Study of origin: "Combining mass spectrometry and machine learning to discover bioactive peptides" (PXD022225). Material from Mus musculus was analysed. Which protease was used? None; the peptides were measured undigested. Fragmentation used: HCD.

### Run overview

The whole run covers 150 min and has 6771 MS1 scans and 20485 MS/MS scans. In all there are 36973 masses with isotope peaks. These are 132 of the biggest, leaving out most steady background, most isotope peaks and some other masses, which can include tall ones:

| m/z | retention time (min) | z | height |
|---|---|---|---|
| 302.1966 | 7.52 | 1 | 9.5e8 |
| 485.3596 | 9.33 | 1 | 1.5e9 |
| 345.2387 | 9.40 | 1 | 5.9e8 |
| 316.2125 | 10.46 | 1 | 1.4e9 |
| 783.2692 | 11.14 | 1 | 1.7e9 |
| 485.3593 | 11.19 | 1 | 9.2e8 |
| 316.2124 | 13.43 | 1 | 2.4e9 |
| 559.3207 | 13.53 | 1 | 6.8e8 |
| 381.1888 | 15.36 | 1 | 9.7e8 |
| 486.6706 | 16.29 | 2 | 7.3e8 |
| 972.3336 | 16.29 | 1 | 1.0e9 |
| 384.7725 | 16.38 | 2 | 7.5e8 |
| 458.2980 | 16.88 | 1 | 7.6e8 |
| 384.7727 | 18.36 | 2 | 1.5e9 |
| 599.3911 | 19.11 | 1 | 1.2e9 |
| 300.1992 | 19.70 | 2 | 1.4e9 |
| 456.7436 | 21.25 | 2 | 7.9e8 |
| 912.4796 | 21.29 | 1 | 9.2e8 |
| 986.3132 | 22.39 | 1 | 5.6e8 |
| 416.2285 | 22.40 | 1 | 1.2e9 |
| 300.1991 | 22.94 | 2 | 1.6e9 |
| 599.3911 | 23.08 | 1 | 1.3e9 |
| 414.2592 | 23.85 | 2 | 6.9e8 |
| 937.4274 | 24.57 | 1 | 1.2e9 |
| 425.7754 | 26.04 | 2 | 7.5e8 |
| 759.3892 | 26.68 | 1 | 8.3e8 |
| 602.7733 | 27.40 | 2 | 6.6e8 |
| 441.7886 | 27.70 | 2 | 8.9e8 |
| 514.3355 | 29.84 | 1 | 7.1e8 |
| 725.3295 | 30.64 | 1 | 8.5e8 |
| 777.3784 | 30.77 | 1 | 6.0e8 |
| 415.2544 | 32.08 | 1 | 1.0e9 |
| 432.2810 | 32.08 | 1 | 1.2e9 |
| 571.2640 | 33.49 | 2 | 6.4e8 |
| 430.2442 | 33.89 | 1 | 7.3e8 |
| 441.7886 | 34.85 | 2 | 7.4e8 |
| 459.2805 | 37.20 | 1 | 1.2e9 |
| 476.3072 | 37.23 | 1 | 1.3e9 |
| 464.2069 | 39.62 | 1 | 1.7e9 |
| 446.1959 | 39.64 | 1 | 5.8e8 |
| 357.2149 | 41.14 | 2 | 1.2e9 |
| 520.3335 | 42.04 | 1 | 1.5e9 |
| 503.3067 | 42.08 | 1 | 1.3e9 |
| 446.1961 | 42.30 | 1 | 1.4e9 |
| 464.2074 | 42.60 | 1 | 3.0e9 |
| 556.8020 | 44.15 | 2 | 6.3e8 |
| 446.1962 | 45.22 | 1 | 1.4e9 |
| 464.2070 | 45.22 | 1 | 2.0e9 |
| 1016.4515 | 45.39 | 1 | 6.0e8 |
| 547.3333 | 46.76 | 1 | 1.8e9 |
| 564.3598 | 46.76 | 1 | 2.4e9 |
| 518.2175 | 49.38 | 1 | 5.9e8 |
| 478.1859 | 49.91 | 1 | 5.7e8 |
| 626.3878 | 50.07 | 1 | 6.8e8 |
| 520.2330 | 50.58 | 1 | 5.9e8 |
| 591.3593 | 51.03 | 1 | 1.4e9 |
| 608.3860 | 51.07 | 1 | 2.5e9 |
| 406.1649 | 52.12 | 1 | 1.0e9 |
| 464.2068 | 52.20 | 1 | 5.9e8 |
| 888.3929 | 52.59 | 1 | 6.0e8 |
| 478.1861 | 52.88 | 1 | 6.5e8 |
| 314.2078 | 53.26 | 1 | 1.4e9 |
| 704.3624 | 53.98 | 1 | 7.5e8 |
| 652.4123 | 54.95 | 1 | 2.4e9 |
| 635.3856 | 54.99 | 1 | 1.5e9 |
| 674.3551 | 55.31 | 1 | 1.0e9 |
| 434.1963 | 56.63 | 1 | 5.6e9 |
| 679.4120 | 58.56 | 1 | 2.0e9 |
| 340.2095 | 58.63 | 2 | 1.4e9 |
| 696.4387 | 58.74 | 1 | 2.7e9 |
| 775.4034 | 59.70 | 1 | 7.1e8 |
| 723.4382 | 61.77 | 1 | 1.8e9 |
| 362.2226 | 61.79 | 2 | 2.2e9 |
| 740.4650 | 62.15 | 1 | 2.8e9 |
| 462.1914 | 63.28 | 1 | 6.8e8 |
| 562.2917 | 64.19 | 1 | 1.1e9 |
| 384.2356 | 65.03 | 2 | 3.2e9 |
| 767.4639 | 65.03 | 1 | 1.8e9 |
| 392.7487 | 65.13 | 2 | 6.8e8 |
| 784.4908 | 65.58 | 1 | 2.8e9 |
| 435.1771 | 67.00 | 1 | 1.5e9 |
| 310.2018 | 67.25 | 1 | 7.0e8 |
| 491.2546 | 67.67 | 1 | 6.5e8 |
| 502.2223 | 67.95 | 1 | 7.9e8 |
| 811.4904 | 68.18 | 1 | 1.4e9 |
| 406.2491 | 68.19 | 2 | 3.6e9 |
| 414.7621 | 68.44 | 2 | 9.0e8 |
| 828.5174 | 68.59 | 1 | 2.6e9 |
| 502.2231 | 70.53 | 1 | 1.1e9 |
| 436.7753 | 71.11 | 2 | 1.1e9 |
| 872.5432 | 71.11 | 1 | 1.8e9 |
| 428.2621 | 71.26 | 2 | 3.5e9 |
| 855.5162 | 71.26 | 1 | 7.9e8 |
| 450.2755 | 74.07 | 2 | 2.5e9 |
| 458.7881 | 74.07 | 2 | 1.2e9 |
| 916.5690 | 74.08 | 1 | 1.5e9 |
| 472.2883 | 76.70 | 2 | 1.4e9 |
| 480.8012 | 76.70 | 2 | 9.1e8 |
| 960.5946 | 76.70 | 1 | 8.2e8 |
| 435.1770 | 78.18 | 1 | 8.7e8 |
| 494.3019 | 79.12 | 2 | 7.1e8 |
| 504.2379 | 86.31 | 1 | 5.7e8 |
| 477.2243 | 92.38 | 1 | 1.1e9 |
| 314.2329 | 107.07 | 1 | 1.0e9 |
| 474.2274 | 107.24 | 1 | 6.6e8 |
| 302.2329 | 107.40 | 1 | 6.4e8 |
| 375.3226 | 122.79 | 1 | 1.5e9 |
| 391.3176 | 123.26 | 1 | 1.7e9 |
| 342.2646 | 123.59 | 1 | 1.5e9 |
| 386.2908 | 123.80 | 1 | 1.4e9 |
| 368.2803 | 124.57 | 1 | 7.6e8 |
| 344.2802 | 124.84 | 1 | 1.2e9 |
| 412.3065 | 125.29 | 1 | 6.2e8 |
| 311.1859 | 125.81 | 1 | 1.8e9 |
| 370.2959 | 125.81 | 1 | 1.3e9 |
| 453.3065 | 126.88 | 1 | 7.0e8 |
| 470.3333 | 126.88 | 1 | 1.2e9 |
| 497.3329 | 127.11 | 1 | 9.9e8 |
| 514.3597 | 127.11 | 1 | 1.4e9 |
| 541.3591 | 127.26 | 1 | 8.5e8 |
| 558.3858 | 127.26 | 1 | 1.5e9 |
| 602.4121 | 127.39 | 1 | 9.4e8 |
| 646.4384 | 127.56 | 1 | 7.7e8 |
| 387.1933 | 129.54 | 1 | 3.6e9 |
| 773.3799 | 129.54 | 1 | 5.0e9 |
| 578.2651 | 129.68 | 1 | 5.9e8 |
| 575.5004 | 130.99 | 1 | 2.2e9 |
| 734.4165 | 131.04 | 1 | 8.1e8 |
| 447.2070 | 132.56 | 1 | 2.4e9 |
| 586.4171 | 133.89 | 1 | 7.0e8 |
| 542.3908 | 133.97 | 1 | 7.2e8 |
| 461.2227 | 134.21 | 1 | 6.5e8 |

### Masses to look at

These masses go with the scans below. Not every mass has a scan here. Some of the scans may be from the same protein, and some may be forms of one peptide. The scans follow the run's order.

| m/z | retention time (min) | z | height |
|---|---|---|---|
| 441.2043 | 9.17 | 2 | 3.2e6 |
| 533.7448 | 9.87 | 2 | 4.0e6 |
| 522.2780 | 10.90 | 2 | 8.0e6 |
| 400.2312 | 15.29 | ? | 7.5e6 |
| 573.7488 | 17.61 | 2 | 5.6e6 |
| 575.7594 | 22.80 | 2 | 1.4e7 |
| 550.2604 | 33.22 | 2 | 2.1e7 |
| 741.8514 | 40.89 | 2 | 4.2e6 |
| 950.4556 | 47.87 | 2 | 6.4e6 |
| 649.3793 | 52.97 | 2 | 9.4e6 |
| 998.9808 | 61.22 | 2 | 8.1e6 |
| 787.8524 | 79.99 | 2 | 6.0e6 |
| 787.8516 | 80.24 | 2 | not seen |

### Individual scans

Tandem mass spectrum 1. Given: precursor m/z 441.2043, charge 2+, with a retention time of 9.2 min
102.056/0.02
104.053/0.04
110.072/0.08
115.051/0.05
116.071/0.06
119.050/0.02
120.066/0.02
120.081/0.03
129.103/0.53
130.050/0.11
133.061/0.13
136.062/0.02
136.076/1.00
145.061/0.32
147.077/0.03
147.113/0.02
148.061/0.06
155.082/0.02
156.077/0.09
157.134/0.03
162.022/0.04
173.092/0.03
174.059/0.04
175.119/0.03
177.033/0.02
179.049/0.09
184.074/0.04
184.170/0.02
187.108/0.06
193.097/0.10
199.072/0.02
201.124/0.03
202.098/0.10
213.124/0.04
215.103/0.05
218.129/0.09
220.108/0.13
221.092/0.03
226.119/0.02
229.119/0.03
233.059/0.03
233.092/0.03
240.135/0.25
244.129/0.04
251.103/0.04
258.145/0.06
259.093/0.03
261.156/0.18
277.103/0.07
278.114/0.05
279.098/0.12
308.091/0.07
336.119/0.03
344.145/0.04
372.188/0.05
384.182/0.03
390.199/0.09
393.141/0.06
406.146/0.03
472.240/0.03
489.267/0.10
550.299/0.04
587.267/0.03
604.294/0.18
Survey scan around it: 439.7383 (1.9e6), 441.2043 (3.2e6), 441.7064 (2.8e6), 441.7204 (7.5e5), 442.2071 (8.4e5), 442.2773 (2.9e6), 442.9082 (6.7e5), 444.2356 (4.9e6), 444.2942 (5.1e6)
Peaks accounted for: 133.061 y1 +N; 261.156 y2 +K; 390.199 y3 +E; 489.267 y4 +V; 604.294 y5 +D; 384.182 y6++ +Y; 115.051 b2 +GG; 278.114 b3 +Y; 393.141 b4 +D; 244.129 y2-NH3; 372.188 y3-H2O; 472.240 y4-NH3; 587.267 y5-NH3; 336.119 internal GYD; 344.145 internal DVE; 102.056 E immonium; 136.076 Y immonium
Best match: GGYDVEKN - confident, 99%
From: Histone H1.5 (H1-5, P43276)

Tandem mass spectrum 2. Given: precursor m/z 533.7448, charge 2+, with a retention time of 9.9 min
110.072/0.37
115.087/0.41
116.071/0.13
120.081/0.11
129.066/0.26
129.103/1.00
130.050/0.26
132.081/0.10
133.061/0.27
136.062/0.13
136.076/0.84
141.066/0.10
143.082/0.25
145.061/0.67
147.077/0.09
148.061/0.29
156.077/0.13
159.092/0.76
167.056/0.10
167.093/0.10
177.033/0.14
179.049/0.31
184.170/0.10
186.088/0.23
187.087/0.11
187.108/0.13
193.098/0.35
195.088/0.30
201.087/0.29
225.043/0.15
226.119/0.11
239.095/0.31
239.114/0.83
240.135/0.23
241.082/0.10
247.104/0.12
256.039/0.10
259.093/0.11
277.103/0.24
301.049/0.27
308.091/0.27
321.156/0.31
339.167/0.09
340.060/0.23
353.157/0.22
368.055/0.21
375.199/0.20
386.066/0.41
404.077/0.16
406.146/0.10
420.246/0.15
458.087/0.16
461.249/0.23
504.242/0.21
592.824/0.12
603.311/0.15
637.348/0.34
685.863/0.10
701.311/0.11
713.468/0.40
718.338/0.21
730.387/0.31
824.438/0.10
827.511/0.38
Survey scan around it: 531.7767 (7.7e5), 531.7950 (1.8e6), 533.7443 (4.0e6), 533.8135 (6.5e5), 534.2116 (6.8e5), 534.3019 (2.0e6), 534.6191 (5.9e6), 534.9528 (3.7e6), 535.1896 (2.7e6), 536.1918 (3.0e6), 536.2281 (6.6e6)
Peaks accounted for: 133.061 y1 +N; 247.104 y2 +N; 375.199 y3 +K; 504.242 y4 +E; 603.311 y5 +V; 718.338 y6 +D; 129.066 b2 +AG; 186.088 b3 +G; 701.311 y6-NH3; 136.076 Y immonium
Best match: AGGYDVEKNN - confident, 99%
From: Histone H1.5 (H1-5, P43276)

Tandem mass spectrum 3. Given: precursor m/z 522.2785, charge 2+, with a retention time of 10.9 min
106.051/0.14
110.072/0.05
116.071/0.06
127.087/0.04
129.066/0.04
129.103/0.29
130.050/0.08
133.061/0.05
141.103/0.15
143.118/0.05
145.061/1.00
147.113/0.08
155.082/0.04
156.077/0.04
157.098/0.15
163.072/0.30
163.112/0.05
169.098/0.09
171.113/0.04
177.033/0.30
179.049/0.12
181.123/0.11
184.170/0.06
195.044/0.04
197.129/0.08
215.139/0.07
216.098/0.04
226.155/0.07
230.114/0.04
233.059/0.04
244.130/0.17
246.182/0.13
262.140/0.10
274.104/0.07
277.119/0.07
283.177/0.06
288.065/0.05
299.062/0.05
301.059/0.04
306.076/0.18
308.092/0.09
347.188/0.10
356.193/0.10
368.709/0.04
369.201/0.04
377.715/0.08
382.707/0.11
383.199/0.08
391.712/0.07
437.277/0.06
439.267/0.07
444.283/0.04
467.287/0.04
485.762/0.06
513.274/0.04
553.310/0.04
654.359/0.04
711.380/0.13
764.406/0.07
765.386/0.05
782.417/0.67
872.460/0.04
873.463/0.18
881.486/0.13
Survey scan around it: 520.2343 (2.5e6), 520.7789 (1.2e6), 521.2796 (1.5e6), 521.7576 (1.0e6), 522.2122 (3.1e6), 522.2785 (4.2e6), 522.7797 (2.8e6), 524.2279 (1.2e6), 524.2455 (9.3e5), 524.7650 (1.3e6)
Peaks accounted for: 106.051 y1 +S; 163.072 y2 +G; 262.140 y3 +V; 155.082 b2 +GP; 283.177 b3 +K; 439.267 b5 +GV; 553.310 b6 +N; 654.359 b7 +T; 711.380 b8 +G; 356.193 b8++; 782.417 b9 +A; 391.712 b9++; 881.486 b10 +V; 145.061 y2-H2O; 244.130 y3-H2O; 347.188 b8-H2O++; 764.406 b9-H2O; 765.386 b9-NH3; 382.707 b9-H2O++; 383.199 b9-NH3++; 127.087 a2; 513.274 p-H2O++; 129.066 internal GA; 129.103 internal GV-CO; 143.118 internal AV-CO; 157.098 internal GV; 171.113 internal AV; 216.098 internal NT; 226.155 internal PK; 230.114 internal TGA
Best match: GPKGVNTGAVGS - confident, 99%
From: Cysteine-rich protein 2 (Crip2, Q9DCT8)

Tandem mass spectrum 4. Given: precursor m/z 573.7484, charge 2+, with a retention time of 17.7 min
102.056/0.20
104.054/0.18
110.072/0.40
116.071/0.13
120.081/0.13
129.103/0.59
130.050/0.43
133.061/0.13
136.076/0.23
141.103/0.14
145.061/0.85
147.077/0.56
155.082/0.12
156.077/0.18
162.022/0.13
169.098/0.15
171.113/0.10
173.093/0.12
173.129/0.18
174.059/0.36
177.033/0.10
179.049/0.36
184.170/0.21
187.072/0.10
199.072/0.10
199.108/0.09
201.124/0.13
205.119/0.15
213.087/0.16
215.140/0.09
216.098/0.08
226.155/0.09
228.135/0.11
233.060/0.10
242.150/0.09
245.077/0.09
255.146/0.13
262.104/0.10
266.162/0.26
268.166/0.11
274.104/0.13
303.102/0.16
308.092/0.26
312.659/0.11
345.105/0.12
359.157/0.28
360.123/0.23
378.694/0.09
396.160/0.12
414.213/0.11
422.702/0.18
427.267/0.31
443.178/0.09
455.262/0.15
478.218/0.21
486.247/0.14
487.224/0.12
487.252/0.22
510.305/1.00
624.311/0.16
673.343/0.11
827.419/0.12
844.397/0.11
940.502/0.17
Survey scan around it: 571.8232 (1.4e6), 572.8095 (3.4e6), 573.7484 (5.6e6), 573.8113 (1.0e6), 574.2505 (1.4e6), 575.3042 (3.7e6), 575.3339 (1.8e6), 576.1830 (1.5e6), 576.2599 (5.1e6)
Peaks accounted for: 147.077 y1 +Q; 262.104 y2 +D; 359.157 y3 +P; 487.252 y4 +K; 624.311 y5 +H; 312.659 y5++; 844.397 y7 +GY; 422.702 y7++; 487.224 y8++ +E; 174.059 b1 +[Acetyl]-M; 303.102 b2 +E; 360.123 b3 +G; 130.050 y1-NH3; 245.077 y2-NH3; 478.218 y8-H2O++; 486.247 internal GYHK; 102.056 E immonium; 104.054 M immonium; 110.072 H immonium; 136.076 Y immonium
Best match: [Acetyl]-MEGYHKPDQ - confident, 99%
From: Transketolase (Tkt, P40142)

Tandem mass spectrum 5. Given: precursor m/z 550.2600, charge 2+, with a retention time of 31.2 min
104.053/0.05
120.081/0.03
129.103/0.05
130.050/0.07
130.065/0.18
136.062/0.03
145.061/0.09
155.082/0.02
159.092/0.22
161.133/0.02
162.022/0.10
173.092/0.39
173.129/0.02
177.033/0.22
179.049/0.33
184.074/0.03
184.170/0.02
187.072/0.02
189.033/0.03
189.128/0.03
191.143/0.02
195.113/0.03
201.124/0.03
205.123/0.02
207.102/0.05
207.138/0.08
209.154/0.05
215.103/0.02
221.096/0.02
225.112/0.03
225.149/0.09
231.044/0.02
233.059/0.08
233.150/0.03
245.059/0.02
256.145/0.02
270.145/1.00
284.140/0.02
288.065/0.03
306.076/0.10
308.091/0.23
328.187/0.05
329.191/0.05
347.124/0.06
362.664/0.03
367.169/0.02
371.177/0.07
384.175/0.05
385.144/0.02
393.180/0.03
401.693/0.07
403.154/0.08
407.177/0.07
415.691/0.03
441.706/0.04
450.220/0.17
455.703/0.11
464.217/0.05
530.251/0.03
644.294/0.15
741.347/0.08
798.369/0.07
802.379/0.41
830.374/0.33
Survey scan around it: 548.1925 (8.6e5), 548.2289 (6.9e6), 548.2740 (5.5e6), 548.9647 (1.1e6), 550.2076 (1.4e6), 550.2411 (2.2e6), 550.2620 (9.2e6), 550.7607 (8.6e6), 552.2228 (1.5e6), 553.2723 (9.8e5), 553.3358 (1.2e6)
Peaks accounted for: nothing assigned
Best match: no reliable match

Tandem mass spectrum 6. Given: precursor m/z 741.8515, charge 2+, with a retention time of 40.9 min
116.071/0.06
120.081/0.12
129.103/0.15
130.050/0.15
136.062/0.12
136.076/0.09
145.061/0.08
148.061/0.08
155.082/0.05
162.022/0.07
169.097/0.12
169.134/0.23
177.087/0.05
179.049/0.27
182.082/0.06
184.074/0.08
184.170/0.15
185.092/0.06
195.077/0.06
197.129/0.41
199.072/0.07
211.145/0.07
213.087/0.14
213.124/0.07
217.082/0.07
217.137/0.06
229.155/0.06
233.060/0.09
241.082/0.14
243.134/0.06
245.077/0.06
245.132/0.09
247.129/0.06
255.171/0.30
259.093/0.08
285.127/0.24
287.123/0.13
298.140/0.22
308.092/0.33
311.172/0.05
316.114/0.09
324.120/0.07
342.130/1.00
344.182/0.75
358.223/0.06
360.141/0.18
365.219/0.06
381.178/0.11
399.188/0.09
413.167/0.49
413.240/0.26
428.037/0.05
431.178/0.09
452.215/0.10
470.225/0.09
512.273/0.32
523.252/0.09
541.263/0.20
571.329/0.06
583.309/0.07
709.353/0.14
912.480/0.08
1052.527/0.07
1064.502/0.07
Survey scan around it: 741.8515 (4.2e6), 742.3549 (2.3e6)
Peaks accounted for: 148.061 y1 +E; 247.129 y2 +V; 344.182 y3 +P; 512.273 y5 +PA; 583.309 y6 +A; 1052.527 y11; 130.050 b1 +[Acetyl]-S; 259.093 b2 +E; 360.141 b3 +T; 431.178 b4 +A; 241.082 b2-H2O; 342.130 b3-H2O; 413.167 b4-H2O; 298.140 internal PAE; 311.172 internal AAPA; 365.219 internal PAPV; 399.188 internal ETAP; 470.225 internal PAETA; 541.263 internal PAETAA
Best match: [Acetyl]-SETAPAETAAPAPVE - confident, 99%
From: Histone H1.5 (H1-5, P43276)

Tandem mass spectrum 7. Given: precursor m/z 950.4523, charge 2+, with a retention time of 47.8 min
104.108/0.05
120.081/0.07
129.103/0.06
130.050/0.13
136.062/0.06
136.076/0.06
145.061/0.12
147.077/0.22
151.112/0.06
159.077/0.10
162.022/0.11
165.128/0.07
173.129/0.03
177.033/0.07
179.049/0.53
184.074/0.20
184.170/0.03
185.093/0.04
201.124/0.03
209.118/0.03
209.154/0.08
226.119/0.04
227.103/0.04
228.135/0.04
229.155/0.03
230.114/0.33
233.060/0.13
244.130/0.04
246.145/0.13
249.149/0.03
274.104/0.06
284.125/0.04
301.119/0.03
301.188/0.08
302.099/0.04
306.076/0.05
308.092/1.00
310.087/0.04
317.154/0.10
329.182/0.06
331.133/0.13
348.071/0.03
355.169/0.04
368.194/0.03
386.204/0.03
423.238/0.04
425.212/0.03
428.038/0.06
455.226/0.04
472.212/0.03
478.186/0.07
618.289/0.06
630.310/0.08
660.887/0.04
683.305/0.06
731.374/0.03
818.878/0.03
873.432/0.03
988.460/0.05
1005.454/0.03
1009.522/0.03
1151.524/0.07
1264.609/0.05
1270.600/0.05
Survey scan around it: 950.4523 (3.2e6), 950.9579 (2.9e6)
Peaks accounted for: 147.077 y1 +Q; 246.145 y2 +V; 630.310 y6; 873.432 y8 +KD; 988.460 y9 +D; 1151.524 y10 +Y; 1264.609 y11 +I; 159.077 b2 +TG; 230.114 b3 +A; 329.182 b4 +V; 386.204 b5 +G; 1270.600 b12; 130.050 y1-NH3; 228.135 y2-H2O; 368.194 b5-H2O; 455.226 b6-H2O; 618.289 b7-H2O; 731.374 b8-H2O; 818.878 b16-H2O++; 301.188 a4; 226.119 internal VGS-H2O; 244.130 internal VGS; 284.125 internal PEG; 136.076 Y immonium
Best match: TGAVGSYIYDKDPEGTVQ - confident, 99%
From: Cysteine-rich protein 2 (Crip2, Q9DCT8)

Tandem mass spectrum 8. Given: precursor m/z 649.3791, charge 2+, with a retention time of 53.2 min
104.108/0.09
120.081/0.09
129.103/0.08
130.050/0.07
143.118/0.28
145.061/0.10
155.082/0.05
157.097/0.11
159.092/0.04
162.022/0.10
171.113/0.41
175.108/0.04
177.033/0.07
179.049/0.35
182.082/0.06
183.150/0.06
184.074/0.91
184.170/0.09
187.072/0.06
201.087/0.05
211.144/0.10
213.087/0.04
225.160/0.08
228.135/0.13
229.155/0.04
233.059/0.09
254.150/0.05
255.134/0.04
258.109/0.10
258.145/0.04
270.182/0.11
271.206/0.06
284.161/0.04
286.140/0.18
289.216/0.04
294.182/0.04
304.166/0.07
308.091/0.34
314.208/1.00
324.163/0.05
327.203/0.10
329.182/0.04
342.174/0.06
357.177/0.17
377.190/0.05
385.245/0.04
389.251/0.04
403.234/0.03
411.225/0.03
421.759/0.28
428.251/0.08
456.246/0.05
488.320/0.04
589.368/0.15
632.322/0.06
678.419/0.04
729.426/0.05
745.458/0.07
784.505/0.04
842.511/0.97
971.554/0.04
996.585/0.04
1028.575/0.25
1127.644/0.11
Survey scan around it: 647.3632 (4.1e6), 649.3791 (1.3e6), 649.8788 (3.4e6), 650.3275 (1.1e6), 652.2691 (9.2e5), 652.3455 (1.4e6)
Peaks accounted for: 389.251 y3 +TRL; 488.320 y4 +V; 589.368 y5 +T; 745.458 y7 +GV; 842.511 y8 +P; 421.759 y8++; 971.554 y9 +E; 1028.575 y10 +G; 1127.644 y11 +V; 171.113 b2 +AV; 270.182 b3 +V; 327.203 b4 +G; 456.246 b5 +E; 143.118 a2; 428.251 a5; 254.150 internal PGV; 258.145 internal GVT; 286.140 internal VGE
Best match: AVVGEPGVTVTRL - confident, 99%
From: Transketolase (Tkt, P40142)

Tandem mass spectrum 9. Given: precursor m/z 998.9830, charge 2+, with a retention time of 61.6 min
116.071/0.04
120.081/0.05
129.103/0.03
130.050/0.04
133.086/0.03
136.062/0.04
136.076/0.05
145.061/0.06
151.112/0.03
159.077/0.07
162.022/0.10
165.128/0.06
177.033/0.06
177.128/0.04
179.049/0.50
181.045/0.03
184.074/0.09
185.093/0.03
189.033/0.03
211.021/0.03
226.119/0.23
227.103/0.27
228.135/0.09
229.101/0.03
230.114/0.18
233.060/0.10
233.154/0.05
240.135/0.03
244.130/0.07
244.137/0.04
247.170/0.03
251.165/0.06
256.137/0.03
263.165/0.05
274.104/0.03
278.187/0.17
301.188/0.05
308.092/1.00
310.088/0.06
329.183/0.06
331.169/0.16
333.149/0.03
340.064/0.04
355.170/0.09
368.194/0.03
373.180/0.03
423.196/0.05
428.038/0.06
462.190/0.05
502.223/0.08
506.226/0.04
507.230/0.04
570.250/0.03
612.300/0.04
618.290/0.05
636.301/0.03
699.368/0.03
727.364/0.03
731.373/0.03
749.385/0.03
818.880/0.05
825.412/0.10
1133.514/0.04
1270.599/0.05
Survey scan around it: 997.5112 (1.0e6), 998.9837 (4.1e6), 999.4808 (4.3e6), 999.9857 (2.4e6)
Compared with scan 7, the neutral mass is about 97.06 Da heavier. Shared peaks include scan 7's b2, b3, b4 and b12. Moved by the same mass: scan 7's y6 to 727.364 (y7 here).
Peaks accounted for: 116.071 y1 +P; 244.130 y2 +Q; 727.364 y7; 159.077 b2 +TG; 230.114 b3 +A; 329.183 b4 +V; 636.301 b7 +GSY; 749.385 b8 +I; 1270.599 b12; 226.119 y2-H2O; 227.103 y2-NH3; 612.300 y6-H2O; 368.194 b5-H2O; 618.290 b7-H2O; 731.373 b8-H2O; 818.880 b16-H2O++; 301.188 a4; 228.135 internal GAV; 136.076 Y immonium
Best match: TGAVGSYIYDKDPEGTVQP - probable, 90%
From: Cysteine-rich protein 2 (Crip2, Q9DCT8)

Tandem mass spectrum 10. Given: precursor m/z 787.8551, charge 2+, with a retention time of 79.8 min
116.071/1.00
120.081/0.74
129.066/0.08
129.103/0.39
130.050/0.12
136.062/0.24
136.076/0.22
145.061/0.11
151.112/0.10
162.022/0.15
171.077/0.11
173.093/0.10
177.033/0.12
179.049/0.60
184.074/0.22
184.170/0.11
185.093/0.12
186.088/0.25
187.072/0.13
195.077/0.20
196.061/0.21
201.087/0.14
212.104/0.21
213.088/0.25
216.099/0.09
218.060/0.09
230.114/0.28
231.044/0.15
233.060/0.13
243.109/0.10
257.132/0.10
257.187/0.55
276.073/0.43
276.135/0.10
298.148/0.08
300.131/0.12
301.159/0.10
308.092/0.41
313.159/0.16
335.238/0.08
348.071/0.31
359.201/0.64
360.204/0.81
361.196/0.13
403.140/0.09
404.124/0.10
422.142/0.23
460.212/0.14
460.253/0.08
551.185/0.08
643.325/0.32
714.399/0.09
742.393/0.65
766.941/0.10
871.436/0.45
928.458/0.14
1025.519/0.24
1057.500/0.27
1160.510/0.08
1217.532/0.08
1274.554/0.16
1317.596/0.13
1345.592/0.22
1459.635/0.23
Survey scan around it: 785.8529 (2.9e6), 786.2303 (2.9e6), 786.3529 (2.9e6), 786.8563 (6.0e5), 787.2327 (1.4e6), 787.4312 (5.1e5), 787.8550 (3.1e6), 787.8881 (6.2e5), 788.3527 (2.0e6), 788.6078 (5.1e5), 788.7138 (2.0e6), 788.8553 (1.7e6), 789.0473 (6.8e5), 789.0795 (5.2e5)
Peaks accounted for: 116.071 y1 +P; 230.114 y2 +N; 643.325 b5; 742.393 b6 +V; 871.436 b7 +E; 928.458 b8 +G; 1057.500 b9 +E; 1160.510 b10 +C; 1217.532 b11 +G; 1274.554 b12 +G; 1345.592 b13 +A; 1459.635 b14 +N; 212.104 y2-H2O; 213.088 y2-NH3; 714.399 a6; 1317.596 a13; 186.088 internal GGA; 218.060 internal CGG; 243.109 internal GAN; 300.131 internal GGAN
Best match: [Acetyl]-AMRELVEGECGGANP - confident, 99%
From: Peroxisomal targeting signal 1 receptor (Pex5, O09012)

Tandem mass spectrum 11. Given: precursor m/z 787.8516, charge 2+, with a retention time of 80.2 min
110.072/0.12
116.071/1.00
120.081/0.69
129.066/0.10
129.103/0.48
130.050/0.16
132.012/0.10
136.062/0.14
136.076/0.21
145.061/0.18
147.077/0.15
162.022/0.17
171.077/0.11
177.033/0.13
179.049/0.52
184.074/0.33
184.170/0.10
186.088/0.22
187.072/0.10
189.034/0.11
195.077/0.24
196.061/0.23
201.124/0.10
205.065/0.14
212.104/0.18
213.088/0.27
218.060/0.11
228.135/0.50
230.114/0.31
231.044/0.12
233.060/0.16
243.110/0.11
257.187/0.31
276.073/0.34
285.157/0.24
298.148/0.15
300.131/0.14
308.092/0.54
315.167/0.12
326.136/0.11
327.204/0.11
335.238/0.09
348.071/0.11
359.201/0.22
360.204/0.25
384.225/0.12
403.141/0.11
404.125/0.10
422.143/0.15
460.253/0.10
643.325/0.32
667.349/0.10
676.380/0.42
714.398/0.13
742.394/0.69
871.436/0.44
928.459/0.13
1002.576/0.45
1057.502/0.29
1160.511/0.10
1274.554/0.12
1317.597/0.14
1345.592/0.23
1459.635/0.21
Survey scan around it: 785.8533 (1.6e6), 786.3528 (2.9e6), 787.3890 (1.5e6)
The same precursor as scan 10 and at about the same time. Recurring here: scan 10's b8, b9, b10, b12, b13, b14, y1 and y2.
Peaks accounted for: 116.071 y1 +P; 230.114 y2 +N; 643.325 b5; 742.394 b6 +V; 871.436 b7 +E; 928.459 b8 +G; 1057.502 b9 +E; 1160.511 b10 +C; 1274.554 b12 +GG; 1345.592 b13 +A; 1459.635 b14 +N; 212.104 y2-H2O; 213.088 y2-NH3; 714.398 a6; 1317.597 a13; 186.088 internal GGA; 218.060 internal CGG; 243.110 internal GAN; 300.131 internal GGAN
Best match: [Acetyl]-AMRELVEGECGGANP - confident, 99%
From: Peroxisomal targeting signal 1 receptor (Pex5, O09012)

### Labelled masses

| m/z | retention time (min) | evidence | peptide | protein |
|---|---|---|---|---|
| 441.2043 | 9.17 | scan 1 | GGYDVEKN | H1-5 |
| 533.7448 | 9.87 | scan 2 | AGGYDVEKNN | H1-5 |
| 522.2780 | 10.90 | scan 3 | GPKGVNTGAVGS | Crip2 |
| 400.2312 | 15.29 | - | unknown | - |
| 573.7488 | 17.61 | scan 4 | [Acetyl]-MEGYHKPDQ | Tkt |
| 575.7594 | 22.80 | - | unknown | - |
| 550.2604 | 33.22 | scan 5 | unknown | - |
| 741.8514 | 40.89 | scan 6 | [Acetyl]-SETAPAETAAPAPVE | H1-5 |
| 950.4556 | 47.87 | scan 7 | TGAVGSYIYDKDPEGTVQ | Crip2 |
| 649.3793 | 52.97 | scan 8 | AVVGEPGVTVTRL | Tkt |
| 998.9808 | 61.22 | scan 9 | TGAVGSYIYDKDPEGTVQP | Crip2 |
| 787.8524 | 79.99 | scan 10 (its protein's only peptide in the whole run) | [Acetyl]-AMRELVEGECGGANP | Pex5 (rests on one peptide) |
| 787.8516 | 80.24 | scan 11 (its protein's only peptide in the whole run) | [Acetyl]-AMRELVEGECGGANP | Pex5 (rests on one peptide) |

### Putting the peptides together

- Scans 1, 2 and 6: 3 peptides of Histone H1.5 (H1-5, P43276). These scans cover residues 2-16 and 68-77 of its 223 residues.
- Scans 3, 7 and 9: 3 peptides of Cysteine-rich protein 2 (Crip2, Q9DCT8). These scans cover residues 184-208 of its 208 residues.
- Scans 4 and 8: 2 peptides of Transketolase (Tkt, P40142). These scans cover residues 1-9 and 575-587 of its 623 residues.